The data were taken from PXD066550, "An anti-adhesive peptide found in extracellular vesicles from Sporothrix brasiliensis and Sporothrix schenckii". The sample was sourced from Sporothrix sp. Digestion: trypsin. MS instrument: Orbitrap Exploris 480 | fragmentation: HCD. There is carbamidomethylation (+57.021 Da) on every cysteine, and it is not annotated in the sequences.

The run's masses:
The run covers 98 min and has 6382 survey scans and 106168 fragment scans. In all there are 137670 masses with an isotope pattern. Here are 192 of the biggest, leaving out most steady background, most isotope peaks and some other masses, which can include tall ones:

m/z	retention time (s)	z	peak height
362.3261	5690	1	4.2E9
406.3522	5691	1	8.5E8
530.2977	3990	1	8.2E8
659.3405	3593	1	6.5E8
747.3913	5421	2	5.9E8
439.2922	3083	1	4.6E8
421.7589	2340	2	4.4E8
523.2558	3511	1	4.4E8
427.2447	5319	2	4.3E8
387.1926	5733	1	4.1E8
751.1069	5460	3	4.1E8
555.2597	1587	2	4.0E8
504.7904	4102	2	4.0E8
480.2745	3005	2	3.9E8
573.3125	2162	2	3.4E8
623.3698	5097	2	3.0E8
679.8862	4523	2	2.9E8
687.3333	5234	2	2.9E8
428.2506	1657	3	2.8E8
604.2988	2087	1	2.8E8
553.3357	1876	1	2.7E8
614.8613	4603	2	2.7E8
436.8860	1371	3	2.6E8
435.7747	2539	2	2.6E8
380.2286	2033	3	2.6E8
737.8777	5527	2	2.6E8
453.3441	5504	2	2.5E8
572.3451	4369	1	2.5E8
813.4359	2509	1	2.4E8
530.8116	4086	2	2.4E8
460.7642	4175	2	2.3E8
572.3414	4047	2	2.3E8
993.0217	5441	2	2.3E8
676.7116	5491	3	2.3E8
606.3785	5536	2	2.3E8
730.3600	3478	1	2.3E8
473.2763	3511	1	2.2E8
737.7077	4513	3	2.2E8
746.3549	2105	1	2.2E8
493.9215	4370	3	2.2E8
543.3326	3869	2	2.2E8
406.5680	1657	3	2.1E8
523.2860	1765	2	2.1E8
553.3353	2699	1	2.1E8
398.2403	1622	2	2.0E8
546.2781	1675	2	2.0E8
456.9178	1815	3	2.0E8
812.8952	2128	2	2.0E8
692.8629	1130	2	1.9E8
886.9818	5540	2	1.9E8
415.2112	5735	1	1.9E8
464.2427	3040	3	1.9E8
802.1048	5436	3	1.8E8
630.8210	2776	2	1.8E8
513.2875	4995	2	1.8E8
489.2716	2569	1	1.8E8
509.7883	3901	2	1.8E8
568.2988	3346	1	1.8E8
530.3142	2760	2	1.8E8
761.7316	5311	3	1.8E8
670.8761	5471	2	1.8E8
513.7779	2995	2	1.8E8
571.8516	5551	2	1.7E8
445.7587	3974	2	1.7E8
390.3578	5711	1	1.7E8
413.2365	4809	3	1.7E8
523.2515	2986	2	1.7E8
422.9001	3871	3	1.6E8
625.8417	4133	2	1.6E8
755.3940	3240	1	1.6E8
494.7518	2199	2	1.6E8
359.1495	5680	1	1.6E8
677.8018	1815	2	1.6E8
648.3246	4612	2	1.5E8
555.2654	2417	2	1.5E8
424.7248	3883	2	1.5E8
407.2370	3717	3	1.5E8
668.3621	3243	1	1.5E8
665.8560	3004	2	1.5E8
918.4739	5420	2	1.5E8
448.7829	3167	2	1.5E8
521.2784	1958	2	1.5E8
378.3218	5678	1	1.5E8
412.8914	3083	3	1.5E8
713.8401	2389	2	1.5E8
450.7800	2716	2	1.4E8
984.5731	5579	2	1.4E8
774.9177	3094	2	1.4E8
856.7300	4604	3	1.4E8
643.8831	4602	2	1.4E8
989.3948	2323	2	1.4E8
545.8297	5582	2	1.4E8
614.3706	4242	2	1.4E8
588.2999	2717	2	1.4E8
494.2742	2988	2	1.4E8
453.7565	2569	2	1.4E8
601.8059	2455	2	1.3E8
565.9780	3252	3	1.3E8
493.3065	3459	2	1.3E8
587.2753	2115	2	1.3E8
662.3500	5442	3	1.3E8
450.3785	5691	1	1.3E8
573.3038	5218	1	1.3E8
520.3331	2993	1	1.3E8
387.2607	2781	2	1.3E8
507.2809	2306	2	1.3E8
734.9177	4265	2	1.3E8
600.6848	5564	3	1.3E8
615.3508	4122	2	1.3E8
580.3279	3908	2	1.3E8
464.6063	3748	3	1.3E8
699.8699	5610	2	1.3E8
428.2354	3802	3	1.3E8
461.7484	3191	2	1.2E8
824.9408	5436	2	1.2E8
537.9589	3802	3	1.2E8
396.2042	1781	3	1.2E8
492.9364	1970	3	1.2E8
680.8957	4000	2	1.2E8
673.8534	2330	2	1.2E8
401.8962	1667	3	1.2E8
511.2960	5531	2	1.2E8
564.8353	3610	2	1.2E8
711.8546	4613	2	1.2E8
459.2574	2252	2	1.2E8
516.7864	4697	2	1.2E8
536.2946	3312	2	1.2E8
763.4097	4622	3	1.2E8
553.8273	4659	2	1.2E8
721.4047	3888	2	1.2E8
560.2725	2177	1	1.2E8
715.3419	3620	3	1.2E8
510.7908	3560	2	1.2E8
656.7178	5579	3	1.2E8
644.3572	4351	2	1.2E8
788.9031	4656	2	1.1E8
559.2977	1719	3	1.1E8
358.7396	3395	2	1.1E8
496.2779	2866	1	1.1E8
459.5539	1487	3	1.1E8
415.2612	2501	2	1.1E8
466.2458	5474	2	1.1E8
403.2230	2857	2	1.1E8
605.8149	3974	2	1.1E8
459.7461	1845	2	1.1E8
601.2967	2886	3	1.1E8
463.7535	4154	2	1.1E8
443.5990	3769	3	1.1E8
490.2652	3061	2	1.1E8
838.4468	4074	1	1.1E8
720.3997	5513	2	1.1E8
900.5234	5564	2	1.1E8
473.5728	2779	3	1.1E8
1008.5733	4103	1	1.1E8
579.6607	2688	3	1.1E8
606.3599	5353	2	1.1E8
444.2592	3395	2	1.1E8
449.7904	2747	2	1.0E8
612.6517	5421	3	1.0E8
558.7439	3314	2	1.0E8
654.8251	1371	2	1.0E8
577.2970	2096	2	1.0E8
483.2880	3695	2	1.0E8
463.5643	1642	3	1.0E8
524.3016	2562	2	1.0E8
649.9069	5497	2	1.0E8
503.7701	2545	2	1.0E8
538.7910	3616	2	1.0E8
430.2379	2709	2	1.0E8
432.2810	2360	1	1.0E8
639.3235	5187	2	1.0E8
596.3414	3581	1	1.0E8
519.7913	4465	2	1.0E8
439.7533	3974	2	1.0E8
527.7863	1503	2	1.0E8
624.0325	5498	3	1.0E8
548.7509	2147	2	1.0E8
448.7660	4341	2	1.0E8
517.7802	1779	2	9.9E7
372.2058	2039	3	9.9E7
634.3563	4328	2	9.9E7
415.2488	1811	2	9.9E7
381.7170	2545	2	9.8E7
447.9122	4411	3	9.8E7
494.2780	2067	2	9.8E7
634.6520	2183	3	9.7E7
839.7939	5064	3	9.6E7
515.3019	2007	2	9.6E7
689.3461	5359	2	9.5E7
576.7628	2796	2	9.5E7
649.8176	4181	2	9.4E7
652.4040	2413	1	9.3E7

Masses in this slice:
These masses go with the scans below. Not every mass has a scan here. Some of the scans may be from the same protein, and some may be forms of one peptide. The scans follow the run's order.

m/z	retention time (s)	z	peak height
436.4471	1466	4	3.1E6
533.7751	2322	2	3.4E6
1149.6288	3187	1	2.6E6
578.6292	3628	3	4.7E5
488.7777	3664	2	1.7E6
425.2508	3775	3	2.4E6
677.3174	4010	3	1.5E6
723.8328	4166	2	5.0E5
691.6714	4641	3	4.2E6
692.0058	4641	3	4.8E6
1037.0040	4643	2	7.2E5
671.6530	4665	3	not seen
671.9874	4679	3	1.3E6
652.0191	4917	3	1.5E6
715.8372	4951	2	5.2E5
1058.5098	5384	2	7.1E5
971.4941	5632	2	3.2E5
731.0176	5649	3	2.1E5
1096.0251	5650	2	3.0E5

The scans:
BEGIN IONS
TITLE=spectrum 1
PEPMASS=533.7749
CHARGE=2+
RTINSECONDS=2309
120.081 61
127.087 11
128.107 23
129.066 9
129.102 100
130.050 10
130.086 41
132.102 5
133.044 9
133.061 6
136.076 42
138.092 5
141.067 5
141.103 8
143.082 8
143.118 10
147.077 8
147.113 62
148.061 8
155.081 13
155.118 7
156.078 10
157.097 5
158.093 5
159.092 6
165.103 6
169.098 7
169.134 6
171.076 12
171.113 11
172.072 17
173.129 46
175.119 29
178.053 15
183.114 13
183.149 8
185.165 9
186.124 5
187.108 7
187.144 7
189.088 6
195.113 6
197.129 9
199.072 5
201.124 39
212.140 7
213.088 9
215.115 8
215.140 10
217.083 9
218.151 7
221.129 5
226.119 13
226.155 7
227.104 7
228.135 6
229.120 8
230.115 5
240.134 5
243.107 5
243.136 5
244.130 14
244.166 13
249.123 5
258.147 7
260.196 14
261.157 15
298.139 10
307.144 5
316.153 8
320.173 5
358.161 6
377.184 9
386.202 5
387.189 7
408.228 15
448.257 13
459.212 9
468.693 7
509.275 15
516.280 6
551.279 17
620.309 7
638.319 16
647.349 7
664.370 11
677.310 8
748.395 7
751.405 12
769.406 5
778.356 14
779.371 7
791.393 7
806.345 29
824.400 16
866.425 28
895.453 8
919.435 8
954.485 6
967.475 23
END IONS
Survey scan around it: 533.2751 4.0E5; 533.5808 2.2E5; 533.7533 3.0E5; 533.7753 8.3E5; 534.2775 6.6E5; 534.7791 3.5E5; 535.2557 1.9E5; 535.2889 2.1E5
Proposed peptide: VTDIETFNK
How sure: 99%
From: Elongation factor Tu (TUF1, A0ABP0C722, Sporothrix eucalyptigena)
Identified fragments: {"y1": 147.113, "y2": 261.157, "y3": 408.228, "y4": 509.275, "y5": 638.319, "y6": 751.405, "y7": 866.425, "y8": 967.475, "b2": 201.124, "b3": 316.153, "y1-H2O": 129.102, "y1-NH3": 130.086, "y2-NH3": 244.130, "y5-H2O": 620.309, "b2-H2O": 183.114, "b3-H2O": 298.139, "a2": 173.129, "internal-DIE": 358.161, "internal-TDIE": 459.212, "imm F": 120.081}

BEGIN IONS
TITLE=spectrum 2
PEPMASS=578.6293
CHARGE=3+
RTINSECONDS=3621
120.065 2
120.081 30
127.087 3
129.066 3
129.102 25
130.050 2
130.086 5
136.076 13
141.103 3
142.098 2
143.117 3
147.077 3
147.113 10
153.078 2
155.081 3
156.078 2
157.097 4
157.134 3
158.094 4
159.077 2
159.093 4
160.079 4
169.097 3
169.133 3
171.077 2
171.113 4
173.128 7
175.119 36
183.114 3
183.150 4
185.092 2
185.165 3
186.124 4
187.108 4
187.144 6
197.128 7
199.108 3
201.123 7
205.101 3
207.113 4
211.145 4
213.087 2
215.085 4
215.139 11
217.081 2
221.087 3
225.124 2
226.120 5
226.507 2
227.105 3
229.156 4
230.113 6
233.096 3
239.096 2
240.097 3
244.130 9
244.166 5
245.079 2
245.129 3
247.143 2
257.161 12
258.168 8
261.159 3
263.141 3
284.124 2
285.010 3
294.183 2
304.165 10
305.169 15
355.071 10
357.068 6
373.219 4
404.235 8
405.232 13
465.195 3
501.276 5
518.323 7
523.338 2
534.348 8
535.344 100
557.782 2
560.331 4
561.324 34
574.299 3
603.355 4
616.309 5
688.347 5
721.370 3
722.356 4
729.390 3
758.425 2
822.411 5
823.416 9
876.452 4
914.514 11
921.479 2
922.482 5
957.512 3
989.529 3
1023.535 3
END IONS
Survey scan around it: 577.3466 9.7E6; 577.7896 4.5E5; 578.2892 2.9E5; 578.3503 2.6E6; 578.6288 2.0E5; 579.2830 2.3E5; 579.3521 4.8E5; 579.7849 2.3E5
Proposed peptide: unassigned

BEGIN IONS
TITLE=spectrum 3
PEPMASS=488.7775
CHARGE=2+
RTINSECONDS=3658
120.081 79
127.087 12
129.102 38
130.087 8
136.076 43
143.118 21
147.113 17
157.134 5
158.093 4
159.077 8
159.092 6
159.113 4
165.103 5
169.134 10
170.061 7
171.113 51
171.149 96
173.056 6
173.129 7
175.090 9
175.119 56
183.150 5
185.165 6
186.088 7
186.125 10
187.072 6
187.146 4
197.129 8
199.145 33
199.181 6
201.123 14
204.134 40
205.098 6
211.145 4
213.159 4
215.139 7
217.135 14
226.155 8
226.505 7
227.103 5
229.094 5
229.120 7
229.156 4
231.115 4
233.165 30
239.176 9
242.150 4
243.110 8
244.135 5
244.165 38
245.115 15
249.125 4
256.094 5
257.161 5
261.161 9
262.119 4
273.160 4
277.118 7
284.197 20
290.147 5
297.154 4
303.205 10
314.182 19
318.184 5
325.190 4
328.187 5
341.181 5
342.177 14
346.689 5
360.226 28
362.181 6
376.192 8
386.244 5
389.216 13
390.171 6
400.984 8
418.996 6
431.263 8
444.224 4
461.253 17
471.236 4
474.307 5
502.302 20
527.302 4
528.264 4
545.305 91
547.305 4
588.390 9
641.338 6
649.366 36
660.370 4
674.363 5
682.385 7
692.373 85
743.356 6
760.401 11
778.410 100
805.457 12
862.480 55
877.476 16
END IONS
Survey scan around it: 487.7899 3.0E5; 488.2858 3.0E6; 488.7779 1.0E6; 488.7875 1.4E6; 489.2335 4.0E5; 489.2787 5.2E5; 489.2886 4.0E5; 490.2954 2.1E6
Proposed peptide: VVEFLVDR
How sure: 99%
From: Uncharacterized protein (SEUCBS140593_001922, A0ABP0B326, Sporothrix eucalyptigena)
Identified fragments: {"y1": 175.119, "y2": 290.147, "y3": 389.216, "y4": 502.302, "y5": 649.366, "y5^2": 325.190, "y6": 778.410, "y7": 877.476, "b2": 199.145, "b3": 328.187, "y1-NH3": 158.093, "y6-H2O": 760.401, "a2": 171.149, "internal-FLV": 360.226, "imm F": 120.081}

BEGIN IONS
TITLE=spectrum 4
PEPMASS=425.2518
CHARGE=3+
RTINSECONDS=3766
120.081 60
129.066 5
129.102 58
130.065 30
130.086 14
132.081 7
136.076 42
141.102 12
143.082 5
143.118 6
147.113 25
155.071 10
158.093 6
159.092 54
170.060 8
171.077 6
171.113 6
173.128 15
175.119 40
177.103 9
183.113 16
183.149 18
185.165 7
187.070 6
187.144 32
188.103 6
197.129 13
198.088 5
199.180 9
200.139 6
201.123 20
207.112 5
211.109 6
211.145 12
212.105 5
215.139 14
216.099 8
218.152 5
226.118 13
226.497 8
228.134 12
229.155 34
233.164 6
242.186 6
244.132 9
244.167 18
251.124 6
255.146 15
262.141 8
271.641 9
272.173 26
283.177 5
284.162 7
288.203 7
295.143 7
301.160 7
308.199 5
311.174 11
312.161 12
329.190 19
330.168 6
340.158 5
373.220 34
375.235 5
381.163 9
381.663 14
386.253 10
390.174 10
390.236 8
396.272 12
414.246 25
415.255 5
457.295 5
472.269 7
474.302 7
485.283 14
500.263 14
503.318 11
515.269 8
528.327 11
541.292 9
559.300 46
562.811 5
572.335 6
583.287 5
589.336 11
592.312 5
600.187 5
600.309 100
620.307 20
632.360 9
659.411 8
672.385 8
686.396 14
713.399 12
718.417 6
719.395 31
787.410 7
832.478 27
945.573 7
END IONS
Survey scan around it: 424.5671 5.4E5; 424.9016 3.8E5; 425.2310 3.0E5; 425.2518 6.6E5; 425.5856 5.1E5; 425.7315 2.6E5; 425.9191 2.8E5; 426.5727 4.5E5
Proposed peptide: LNTLLSELKDK
How sure: 90%
From: 60S acidic ribosomal protein P2 (RPP2B, A0ABP0C6T4, Sporothrix eucalyptigena)
Identified fragments: {"y1": 147.113, "y2": 262.141, "y3": 390.236, "y4": 503.318, "y5": 632.360, "y6": 719.395, "y7": 832.478, "y8": 945.573, "b2": 228.134, "y1-H2O": 129.102, "y1-NH3": 130.086, "y2-H2O": 244.132, "b2-NH3": 211.109, "b3-H2O": 311.174, "a2": 200.139}
Another precursor seems to contribute: RSGIADLWTPR, 3+, precursor 424.57. Ions: y1 175.119, y2 272.173, b3 301.160, y3 373.220, b4 414.246, b5 485.283, y4 559.300, b6 600.309, y5 672.385, b7 713.399, y6 787.410

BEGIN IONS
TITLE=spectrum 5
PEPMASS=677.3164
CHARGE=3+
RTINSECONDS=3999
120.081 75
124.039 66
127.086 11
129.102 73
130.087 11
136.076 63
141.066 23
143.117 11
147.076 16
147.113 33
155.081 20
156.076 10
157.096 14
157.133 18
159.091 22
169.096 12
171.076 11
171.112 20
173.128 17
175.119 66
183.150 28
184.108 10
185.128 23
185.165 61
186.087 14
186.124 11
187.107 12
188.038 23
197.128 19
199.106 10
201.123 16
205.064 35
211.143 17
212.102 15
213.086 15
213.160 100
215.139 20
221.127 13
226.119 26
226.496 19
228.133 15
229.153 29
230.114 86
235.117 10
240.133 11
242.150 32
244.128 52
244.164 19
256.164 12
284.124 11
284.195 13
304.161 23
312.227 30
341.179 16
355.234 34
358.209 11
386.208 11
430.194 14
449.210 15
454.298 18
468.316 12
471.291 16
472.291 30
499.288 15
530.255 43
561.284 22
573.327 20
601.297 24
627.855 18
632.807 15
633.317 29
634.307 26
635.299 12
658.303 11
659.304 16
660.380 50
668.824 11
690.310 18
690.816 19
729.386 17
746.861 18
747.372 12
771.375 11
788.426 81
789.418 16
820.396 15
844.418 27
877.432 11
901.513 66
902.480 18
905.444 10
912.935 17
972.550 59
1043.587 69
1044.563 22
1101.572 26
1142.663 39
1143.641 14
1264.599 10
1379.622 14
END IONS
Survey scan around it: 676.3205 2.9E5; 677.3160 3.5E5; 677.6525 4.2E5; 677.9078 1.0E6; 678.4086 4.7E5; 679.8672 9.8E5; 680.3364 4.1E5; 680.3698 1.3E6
Proposed peptide: GM(+15.99)ANFLDYGSIDKAPEER isolated at M+1
How sure: 99%
From: Elongation factor Tu (TUF1, A0ABP0C722, Sporothrix eucalyptigena)
Identified fragments: {"y1": 175.119, "y2": 304.161, "y4": 530.255, "y5": 601.297, "y6": 729.386, "y7": 844.418, "y10": 1101.572, "y11": 1264.599, "y11^2": 632.807, "y12": 1379.622, "y13^2": 746.861, "y14^2": 820.396, "y15^2": 877.432, "y16^2": 912.935, "b2": 205.064, "b2-CH4SO": 141.066, "b3-CH4SO": 212.102, "imm F": 120.081, "imm Y": 136.076}

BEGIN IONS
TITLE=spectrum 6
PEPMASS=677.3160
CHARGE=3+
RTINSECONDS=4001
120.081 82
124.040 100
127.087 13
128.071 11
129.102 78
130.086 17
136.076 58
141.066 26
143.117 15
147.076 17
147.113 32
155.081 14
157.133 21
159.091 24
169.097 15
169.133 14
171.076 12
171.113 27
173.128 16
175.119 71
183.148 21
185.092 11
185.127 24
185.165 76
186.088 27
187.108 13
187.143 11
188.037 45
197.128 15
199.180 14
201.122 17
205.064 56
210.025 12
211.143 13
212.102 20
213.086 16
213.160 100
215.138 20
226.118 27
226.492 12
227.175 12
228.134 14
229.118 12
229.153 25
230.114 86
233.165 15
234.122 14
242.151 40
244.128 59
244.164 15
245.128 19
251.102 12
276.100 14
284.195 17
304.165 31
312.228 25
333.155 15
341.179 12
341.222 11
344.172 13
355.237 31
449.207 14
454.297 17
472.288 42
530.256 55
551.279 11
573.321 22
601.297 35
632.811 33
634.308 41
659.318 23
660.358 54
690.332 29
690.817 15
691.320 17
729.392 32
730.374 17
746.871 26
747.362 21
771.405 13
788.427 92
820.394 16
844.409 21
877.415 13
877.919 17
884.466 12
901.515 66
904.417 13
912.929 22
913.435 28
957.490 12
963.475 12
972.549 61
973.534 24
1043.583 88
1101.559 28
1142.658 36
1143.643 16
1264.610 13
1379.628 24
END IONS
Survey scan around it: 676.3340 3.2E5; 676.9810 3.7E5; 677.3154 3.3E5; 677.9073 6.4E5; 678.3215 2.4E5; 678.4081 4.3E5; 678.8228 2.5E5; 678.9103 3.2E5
Proposed peptide: GM(+15.99)ANFLDYGSIDKAPEER isolated at M+1
How sure: 85%
Runners-up: GM(+15.99)AN(+0.98)FLDYGSIDKAPEER [15%]
Either deamidation, or the instrument picked a heavier isotope.
From: Elongation factor Tu (TUF1, A0ABP0C722, Sporothrix eucalyptigena)
Identified fragments (first sequence): {"y1": 175.119, "y2": 304.165, "y4": 530.256, "y5": 601.297, "y6": 729.392, "y7": 844.409, "y8": 957.490, "y10": 1101.559, "y10^2": 551.279, "y11": 1264.610, "y11^2": 632.811, "y12": 1379.628, "y12^2": 690.332, "y13^2": 746.871, "y14^2": 820.394, "y15^2": 877.415, "y16^2": 912.929, "b2": 205.064, "b3": 276.100, "y16-NH3^2": 904.417, "b2-CH4SO": 141.066, "b3-CH4SO": 212.102, "internal-ANF": 333.155, "imm F": 120.081, "imm Y": 136.076, "y15^2 iso1": 877.919, "y16^2 iso1": 913.435}

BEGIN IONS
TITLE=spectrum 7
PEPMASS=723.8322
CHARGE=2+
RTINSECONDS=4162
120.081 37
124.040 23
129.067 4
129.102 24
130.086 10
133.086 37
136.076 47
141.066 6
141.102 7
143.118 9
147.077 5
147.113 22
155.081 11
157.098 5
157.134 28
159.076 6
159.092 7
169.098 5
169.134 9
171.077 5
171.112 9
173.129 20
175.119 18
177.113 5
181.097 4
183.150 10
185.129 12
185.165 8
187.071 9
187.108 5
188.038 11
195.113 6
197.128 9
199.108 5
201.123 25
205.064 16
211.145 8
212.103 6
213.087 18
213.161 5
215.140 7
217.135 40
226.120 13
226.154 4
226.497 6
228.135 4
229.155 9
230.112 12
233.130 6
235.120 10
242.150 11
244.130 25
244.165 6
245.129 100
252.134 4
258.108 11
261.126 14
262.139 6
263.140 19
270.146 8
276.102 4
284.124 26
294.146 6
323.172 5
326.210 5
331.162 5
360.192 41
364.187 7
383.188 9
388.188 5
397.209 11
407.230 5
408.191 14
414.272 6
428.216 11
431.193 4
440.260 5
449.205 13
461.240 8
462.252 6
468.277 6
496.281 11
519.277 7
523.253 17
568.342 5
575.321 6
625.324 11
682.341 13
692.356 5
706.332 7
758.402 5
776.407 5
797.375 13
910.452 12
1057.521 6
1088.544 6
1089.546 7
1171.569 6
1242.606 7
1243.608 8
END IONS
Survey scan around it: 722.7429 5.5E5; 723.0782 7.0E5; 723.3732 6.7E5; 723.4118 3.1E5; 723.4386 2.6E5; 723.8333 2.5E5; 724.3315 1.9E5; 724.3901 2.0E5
Proposed peptide: GM(+15.99)ANFLDYGSIDK
How sure: 99%
From: Elongation factor Tu (TUF1, A0ABP0C722, Sporothrix eucalyptigena)
Identified fragments: {"y1": 147.113, "y2": 262.139, "y4": 462.252, "y5": 519.277, "y6": 682.341, "y7": 797.375, "y8": 910.452, "y9": 1057.521, "y10": 1171.569, "y11": 1242.606, "b2": 205.064, "b3": 276.102, "y1-H2O": 129.102, "y1-NH3": 130.086, "y2-H2O": 244.130, "b2-CH4SO": 141.066, "b3-CH4SO": 212.103, "imm F": 120.081, "imm Y": 136.076, "y11 iso1": 1243.608}

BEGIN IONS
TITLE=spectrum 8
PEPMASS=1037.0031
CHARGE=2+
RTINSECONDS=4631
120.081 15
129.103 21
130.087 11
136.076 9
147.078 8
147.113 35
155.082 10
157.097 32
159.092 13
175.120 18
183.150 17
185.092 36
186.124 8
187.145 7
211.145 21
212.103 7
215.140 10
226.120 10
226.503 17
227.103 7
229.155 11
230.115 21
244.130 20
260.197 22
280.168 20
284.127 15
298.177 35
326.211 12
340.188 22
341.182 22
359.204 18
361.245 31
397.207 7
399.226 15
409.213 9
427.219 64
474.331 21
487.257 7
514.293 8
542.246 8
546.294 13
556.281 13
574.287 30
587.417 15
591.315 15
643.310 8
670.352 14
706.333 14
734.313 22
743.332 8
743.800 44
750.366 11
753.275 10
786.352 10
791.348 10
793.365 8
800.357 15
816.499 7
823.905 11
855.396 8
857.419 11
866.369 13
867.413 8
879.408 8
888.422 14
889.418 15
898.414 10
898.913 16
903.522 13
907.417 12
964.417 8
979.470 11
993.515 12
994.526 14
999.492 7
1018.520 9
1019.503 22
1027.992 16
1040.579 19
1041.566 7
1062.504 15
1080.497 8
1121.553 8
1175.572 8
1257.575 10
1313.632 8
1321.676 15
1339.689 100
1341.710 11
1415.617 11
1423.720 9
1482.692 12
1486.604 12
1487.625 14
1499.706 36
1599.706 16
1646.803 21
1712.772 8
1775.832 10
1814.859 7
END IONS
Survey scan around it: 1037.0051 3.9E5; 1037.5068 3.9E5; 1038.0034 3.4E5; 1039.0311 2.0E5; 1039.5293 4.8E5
Proposed peptide: SPLEFCPSDHSNDILTIK
How sure: 99%
From: Phosphatidylglycerol/phosphatidylinositol transfer protein (NPC2, A0ABP0BCT4, Sporothrix eucalyptigena)
Identified fragments: {"y1": 147.113, "y2": 260.197, "y3": 361.245, "y4": 474.331, "y5": 587.417, "y7": 816.499, "y8": 903.522, "y9": 1040.579, "y12": 1339.689, "y12^2": 670.352, "y13": 1499.706, "y13^2": 750.366, "y14": 1646.803, "y14^2": 823.905, "y15": 1775.832, "y15^2": 888.422, "b2": 185.092, "b3": 298.177, "b4": 427.219, "b5": 574.287, "b6": 734.313, "b13": 1486.604, "b13^2": 743.800, "b14": 1599.706, "b14^2": 800.357, "b15": 1712.772, "b16^2": 907.417, "y1-H2O": 129.103, "y1-NH3": 130.087, "y12-H2O": 1321.676, "y13-NH3": 1482.692, "y15-H2O^2": 879.408, "b3-H2O": 280.168, "b4-H2O": 409.213, "b5-H2O": 556.281, "b14-H2O^2": 791.348, "b16-H2O^2": 898.414, "b16-NH3^2": 898.913, "a2": 157.097, "a4": 399.226, "a5": 546.294, "precursor-H2O^2": 1027.992, "internal-PL-CO": 183.150, "internal-LT-CO": 187.145, "internal-PL": 211.145, "internal-LT": 215.140, "internal-PLE": 340.188, "internal-PLEF": 487.257, "imm F": 120.081}

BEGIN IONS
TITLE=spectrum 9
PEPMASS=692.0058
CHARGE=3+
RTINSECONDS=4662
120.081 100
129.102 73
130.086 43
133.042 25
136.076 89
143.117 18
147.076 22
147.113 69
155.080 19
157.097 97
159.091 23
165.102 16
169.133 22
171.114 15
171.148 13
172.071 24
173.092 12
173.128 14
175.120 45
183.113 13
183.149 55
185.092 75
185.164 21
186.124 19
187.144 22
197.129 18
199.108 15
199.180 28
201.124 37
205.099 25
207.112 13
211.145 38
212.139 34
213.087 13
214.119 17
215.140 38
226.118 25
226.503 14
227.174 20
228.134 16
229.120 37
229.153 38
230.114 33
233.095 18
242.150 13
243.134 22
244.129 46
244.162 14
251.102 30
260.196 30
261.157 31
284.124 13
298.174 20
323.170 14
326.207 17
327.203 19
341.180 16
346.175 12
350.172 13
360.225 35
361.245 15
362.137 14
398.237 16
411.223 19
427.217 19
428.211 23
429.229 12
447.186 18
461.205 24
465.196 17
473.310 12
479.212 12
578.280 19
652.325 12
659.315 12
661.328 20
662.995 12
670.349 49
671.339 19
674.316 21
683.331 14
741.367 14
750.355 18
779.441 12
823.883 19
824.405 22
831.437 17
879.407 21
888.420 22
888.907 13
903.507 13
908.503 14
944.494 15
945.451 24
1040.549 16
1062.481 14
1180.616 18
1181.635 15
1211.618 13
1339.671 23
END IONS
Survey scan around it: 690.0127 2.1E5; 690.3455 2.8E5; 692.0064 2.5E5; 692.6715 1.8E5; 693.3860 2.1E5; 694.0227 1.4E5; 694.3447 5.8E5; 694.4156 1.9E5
Proposed peptide: SPLEFCPSDHSNDILTIK isolated at M+1
How sure: 99%
From: Phosphatidylglycerol/phosphatidylinositol transfer protein (NPC2, A0ABP0BCT4, Sporothrix eucalyptigena)
Identified fragments: {"y1": 147.113, "y2": 260.196, "y3": 361.245, "y8": 903.507, "y12": 1339.671, "y12^2": 670.349, "y13^2": 750.355, "y14^2": 823.883, "y15^2": 888.420, "b2": 185.092, "b3": 298.174, "b4": 427.217, "y1-H2O": 129.102, "y1-NH3": 130.086, "y4-NH3^2": 229.153, "y12-H2O^2": 661.328, "y13-H2O^2": 741.367, "y15-H2O^2": 879.407, "a2": 157.097, "imm F": 120.081, "imm C(cam)": 133.042}

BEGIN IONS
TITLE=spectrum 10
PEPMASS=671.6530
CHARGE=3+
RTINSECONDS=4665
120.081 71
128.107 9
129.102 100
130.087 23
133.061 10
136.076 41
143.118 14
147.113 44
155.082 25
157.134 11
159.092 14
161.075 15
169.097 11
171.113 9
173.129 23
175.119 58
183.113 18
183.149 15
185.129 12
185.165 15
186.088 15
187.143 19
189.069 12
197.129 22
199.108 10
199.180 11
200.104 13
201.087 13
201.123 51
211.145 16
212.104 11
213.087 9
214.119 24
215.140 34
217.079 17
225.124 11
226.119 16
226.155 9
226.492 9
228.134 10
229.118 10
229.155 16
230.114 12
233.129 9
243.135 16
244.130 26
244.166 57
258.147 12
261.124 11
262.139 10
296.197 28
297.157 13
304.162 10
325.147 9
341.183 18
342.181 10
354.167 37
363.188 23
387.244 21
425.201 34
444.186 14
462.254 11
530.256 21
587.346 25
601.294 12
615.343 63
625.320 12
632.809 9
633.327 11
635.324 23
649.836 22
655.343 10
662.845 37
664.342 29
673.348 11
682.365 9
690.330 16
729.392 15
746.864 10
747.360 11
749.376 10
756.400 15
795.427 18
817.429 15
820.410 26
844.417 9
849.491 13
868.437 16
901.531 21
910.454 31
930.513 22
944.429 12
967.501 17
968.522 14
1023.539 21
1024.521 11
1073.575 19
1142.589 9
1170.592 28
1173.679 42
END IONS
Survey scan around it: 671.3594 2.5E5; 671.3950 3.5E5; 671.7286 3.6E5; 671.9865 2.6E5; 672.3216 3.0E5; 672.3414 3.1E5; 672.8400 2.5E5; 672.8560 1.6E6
Proposed peptide: GMANFLDYGSIDKAPEER
How sure: 99%
From: Elongation factor Tu (TUF1, A0ABP0C722, Sporothrix eucalyptigena)
Identified fragments: {"y1": 175.119, "y2": 304.162, "y4": 530.256, "y5": 601.294, "y6": 729.392, "y7": 844.417, "y11^2": 632.809, "y12^2": 690.330, "y13^2": 746.864, "y14^2": 820.410, "b2": 189.069, "a2": 161.075, "imm F": 120.081, "imm Y": 136.076, "y13^2 iso1": 747.360}

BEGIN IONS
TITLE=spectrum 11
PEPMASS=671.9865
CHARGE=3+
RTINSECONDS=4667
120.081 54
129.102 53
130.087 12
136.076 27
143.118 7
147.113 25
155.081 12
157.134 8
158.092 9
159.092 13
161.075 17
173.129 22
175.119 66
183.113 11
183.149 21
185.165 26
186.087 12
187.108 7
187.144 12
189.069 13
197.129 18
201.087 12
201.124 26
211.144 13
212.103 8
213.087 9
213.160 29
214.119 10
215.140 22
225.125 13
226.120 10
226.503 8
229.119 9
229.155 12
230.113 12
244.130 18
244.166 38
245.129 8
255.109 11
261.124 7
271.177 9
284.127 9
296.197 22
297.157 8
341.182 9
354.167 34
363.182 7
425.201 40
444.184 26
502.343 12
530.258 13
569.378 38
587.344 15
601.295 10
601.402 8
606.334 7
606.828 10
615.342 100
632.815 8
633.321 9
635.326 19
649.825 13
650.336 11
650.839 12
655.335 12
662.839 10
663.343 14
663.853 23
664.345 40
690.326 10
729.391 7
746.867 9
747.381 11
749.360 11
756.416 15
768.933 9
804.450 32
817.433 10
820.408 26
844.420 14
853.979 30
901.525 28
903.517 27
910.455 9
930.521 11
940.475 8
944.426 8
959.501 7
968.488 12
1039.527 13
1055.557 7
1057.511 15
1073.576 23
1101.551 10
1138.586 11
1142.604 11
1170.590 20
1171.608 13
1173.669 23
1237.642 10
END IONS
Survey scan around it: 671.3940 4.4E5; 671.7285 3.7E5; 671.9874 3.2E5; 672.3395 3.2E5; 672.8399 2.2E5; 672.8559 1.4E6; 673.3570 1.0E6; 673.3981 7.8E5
Proposed peptide: GMANFLDYGSIDKAPEER isolated at M+1
How sure: 99%
From: Elongation factor Tu (TUF1, A0ABP0C722, Sporothrix eucalyptigena)
Identified fragments: {"y1": 175.119, "y4": 530.258, "y5": 601.295, "y6": 729.391, "y7": 844.420, "y10": 1101.551, "y11^2": 632.815, "y12^2": 690.326, "y13^2": 746.867, "y14^2": 820.408, "b2": 189.069, "y1-NH3": 158.092, "y8-NH3": 940.475, "a2": 161.075, "imm F": 120.081, "imm Y": 136.076, "y11^2 iso1": 633.321}

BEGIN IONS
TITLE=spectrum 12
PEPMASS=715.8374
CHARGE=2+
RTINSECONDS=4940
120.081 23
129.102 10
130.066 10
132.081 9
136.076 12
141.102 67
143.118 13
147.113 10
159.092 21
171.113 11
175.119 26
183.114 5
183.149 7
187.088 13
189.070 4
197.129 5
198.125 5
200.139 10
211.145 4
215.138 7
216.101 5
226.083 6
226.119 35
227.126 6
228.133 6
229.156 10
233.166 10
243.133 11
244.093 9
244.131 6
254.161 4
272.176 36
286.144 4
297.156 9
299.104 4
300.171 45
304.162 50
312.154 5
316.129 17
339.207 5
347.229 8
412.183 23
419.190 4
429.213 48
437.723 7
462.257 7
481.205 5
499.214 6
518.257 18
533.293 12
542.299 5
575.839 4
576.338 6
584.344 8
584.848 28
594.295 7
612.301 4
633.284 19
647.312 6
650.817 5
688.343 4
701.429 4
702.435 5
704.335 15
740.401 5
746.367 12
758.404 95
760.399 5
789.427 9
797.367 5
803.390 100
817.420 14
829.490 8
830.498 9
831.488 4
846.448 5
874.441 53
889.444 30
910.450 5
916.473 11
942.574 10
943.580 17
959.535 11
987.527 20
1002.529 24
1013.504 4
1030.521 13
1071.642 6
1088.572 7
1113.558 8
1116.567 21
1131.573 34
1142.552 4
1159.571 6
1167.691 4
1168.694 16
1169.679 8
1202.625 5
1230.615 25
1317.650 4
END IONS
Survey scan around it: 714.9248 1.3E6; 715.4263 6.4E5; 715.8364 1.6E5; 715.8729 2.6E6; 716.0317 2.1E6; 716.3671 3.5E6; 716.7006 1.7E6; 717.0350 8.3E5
Against scan 7, the neutral mass is about 15.99 Da lighter. The peaks in common include scan 7's y1, y4, y7 and y8. Shifted by that mass: that scan's b2 to 189.070.
Proposed peptide: GMANFLDYGSIDK
How sure: 90%
From: Elongation factor Tu (TUF1, A0ABP0C722, Sporothrix eucalyptigena)
Identified fragments: {"y1": 147.113, "y4": 462.257, "y7": 797.367, "y8": 910.450, "b2": 189.070, "y1-H2O": 129.102, "y2-H2O": 244.131, "imm F": 120.081, "imm Y": 136.076}
Another precursor seems to contribute: RPYTEGLGLENIGLDVDER, 3+, precursor 716.03. Ions: y1 175.119, b2 254.161, y2 304.162, y3 419.190, y4 518.257, y5 633.284, b5 647.312, b6 704.335, y6 746.367, y7 803.390, b7 817.420, b8 874.441, y8 916.473, b9 987.527, y9 1030.521, b10 1116.567, b11 1230.615

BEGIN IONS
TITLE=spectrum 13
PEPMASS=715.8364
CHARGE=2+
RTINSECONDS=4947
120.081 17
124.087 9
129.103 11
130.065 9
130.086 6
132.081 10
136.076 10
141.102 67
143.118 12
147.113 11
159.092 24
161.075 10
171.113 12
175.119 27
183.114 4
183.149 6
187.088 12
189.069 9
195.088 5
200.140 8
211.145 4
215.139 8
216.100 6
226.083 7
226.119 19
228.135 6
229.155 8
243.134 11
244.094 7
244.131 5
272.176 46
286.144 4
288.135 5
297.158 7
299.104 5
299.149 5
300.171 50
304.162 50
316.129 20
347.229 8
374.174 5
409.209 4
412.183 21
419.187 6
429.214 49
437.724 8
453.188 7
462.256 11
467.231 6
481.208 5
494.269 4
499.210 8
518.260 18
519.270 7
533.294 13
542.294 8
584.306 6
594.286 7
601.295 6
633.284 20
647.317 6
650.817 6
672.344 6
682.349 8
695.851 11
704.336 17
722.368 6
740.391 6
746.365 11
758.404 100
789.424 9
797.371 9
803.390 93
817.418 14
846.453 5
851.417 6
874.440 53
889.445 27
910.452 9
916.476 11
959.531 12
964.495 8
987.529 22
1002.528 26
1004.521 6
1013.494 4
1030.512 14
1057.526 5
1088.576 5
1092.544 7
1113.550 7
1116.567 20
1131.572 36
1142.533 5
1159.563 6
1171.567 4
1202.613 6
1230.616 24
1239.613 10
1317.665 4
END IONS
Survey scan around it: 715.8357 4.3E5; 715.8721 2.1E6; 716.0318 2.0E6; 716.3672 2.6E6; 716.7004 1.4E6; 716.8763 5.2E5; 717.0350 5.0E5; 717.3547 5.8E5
The same precursor as scan 12 and at about the same time. The peaks in common include scan 12's b2, y1, y4, y7 and y8.
Proposed peptide: GMANFLDYGSIDK
How sure: 90%
From: Elongation factor Tu (TUF1, A0ABP0C722, Sporothrix eucalyptigena)
Identified fragments: {"y1": 147.113, "y4": 462.256, "y5": 519.270, "y6": 682.349, "y7": 797.371, "y8": 910.452, "y9": 1057.526, "y10": 1171.567, "b2": 189.069, "y1-H2O": 129.103, "y1-NH3": 130.086, "y2-H2O": 244.131, "a2": 161.075, "imm F": 120.081, "imm Y": 136.076}
Another precursor seems to contribute: RPYTEGLGLENIGLDVDER, 3+, precursor 716.03. Ions: y1 175.119, y2 304.162, y3 419.187, y4 518.260, y5 633.284, b5 647.317, b6 704.336, y6 746.365, y7 803.390, b7 817.418, b8 874.440, y8 916.476, b9 987.529, y9 1030.512, b10 1116.567, y10 1159.563, b11 1230.616

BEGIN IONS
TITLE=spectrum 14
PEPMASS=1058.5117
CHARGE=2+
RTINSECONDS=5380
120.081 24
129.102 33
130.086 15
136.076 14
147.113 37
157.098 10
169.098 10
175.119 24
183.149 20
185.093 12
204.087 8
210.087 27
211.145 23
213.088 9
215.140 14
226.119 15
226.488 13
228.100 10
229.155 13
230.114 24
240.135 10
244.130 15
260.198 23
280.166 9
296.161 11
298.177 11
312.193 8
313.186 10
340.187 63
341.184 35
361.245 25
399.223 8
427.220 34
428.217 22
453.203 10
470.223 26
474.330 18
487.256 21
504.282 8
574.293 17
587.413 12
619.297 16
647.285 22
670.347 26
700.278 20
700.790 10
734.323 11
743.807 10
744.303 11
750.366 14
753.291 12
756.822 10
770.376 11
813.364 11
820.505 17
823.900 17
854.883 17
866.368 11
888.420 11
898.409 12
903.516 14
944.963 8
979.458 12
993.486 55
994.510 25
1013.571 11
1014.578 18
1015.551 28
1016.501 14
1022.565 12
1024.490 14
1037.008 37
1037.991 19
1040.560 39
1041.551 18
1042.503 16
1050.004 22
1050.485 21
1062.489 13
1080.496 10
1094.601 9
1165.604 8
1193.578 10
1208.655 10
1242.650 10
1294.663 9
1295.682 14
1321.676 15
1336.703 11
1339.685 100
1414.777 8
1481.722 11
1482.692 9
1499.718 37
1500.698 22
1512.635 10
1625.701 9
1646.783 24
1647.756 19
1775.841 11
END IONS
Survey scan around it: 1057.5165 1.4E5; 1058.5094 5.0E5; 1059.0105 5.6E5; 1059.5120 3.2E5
Against scan 8, this peptide measures about 43.02 Da heavier. Recurring here: that scan's y12, y12^2, y13, y13^2, y14, y14^2, y15 and y15^2. Moved by the same mass: scan 8's b3 to 341.184.
Proposed peptide: (+43.01)-SPLEFCPSDHSNDILTIK
How sure: 90%
From: Phosphatidylglycerol/phosphatidylinositol transfer protein (NPC2, A0ABP0BCT4, Sporothrix eucalyptigena)
Identified fragments: {"y1": 147.113, "y2": 260.198, "y3": 361.245, "y4": 474.330, "y5": 587.413, "y8": 903.516, "y9": 1040.560, "y11": 1242.650, "y12": 1339.685, "y12^2": 670.347, "y13": 1499.718, "y13^2": 750.366, "y14": 1646.783, "y14^2": 823.900, "y15": 1775.841, "y15^2": 888.420, "y16^2": 944.963, "y17^2": 993.486, "b2": 228.100, "b3": 341.184, "b4": 470.223, "y1-H2O": 129.102, "y1-NH3": 130.086, "y9-H2O": 1022.565, "y12-H2O": 1321.676, "y13-H2O": 1481.722, "y13-NH3": 1482.692, "b2-H2O": 210.087, "a3": 313.186, "precursor-NH3^2": 1050.004, "internal-PLE": 340.187, "internal-PLEF": 487.256, "internal-PLEFC": 647.285, "imm F": 120.081}

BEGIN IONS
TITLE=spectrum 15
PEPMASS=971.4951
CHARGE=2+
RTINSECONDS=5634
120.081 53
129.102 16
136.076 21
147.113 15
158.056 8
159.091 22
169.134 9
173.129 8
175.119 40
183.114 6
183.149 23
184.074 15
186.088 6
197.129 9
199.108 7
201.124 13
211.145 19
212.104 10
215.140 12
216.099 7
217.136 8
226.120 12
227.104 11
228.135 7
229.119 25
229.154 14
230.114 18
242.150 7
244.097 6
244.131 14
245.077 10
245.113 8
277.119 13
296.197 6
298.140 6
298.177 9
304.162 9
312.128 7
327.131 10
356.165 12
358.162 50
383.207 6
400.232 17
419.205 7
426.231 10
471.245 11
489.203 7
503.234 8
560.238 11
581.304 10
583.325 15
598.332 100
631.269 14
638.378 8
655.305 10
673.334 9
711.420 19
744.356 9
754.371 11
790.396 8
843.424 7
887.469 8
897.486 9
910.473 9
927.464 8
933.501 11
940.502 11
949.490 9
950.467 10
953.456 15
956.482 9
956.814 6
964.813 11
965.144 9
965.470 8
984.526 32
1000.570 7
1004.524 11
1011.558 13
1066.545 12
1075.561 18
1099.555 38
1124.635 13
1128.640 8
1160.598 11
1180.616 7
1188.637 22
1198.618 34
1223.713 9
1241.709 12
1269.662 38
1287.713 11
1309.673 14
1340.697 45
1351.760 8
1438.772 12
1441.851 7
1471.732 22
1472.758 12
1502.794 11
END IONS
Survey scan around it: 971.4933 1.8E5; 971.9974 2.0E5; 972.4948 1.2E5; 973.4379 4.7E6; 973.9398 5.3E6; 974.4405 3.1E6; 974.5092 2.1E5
Proposed peptide: IDELMAAVDSWIPTPQR
How sure: 99%
From: Elongation factor Tu (TUF1, A0ABP0C722, Sporothrix eucalyptigena)
Identified fragments: {"y1": 175.119, "y3": 400.232, "y5": 598.332, "y6": 711.420, "y7": 897.486, "y8": 984.526, "y9": 1099.555, "y10": 1198.618, "y11": 1269.662, "y12": 1340.697, "y13": 1471.732, "b2": 229.119, "b3": 358.162, "b4": 471.245, "b6": 673.334, "b7": 744.356, "b8": 843.424, "y3-NH3": 383.207, "y5-NH3": 581.304, "y10-H2O": 1180.616, "b6-H2O": 655.305, "a2": 201.124, "internal-AAV": 242.150, "internal-DELM": 489.203, "imm W": 159.091}

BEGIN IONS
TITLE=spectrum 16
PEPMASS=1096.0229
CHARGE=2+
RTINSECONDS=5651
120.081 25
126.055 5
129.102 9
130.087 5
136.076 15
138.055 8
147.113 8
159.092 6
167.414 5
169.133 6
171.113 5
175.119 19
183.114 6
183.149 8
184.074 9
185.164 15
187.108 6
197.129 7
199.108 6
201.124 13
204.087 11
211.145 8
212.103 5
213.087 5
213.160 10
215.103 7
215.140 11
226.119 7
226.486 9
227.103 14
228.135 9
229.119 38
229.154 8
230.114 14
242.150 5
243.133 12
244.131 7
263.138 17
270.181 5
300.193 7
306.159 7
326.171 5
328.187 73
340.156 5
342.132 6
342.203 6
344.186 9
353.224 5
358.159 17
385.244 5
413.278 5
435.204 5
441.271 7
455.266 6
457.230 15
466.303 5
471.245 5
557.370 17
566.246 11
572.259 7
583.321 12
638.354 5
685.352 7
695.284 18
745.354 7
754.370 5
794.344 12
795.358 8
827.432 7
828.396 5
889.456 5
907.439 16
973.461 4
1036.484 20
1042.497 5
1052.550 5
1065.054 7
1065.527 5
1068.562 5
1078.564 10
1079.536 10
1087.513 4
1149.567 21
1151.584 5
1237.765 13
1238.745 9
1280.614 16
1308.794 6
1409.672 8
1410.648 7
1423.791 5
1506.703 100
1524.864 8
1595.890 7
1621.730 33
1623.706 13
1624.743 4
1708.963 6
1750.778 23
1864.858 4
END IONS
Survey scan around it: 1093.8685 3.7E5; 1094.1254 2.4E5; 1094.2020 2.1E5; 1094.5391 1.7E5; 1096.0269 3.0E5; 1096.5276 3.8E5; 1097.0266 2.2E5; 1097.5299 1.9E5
Proposed peptide: IDVIEDPEMLELVEMEMR
How sure: 99%
From: Elongation factor Tu (TUF1, A0ABP0C722, Sporothrix eucalyptigena)
Identified fragments: {"y1": 175.119, "y2": 306.159, "y3": 435.204, "y4": 566.246, "y5": 695.284, "y6": 794.344, "y7": 907.439, "y8": 1036.484, "y9": 1149.567, "y10": 1280.614, "y11": 1409.672, "y12": 1506.703, "y13": 1621.730, "y14": 1750.778, "b2": 229.119, "b3": 328.187, "b4": 441.271, "b6": 685.352, "y12-NH3^2": 745.354, "y16-NH3^2": 973.461, "a2": 201.124, "a3": 300.193, "a4": 413.278, "precursor-NH3^2": 1087.513, "internal-VI-CO": 185.164, "internal-DV-CO": 187.108, "internal-PE-CO": 199.108, "internal-DP": 213.087, "internal-VI": 213.160, "internal-DV": 215.103, "internal-IE-CO": 215.140, "internal-PE": 227.103, "internal-IE": 243.133, "internal-EDP": 342.132, "internal-VIE": 342.203, "internal-IED": 358.159, "internal-DVIE": 457.230, "internal-ELVE": 471.245}

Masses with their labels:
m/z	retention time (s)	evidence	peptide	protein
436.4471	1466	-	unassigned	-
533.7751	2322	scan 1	VTDIETFNK	TUF1
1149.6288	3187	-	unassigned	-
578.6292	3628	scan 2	unassigned	-
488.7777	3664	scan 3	VVEFLVDR	Uncharacterized protein (A0ABP0B326)
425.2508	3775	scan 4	LNTLLSELKDK	RPP2B
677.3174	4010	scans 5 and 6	GM(+15.99)ANFLDYGSIDKAPEER isolated at M+1	TUF1
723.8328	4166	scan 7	GM(+15.99)ANFLDYGSIDK	TUF1
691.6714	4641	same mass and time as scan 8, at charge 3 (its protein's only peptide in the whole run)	SPLEFCPSDHSNDILTIK	NPC2 (rests on one peptide)
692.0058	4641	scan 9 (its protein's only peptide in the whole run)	SPLEFCPSDHSNDILTIK isolated at M+1	NPC2 (rests on one peptide)
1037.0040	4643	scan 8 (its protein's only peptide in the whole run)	SPLEFCPSDHSNDILTIK	NPC2 (rests on one peptide)
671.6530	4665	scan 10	GMANFLDYGSIDKAPEER	TUF1
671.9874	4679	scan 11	GMANFLDYGSIDKAPEER isolated at M+1	TUF1
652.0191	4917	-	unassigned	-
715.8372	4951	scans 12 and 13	GMANFLDYGSIDK	TUF1
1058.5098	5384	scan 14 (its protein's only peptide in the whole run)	(+43.01)-SPLEFCPSDHSNDILTIK	NPC2 (rests on one peptide)
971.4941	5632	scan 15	IDELMAAVDSWIPTPQR	TUF1
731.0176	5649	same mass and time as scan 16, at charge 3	IDVIEDPEMLELVEMEMR	TUF1
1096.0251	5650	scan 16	IDVIEDPEMLELVEMEMR	TUF1

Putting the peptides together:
- Scans 1, 5, 6, 7, 10, 11, 12, 13, 15 and 16: 5 peptides of Elongation factor Tu (TUF1, A0ABP0C722, Sporothrix eucalyptigena). These scans cover residues 85-102, 183-200, 236-252 and 304-312 of its 447 residues.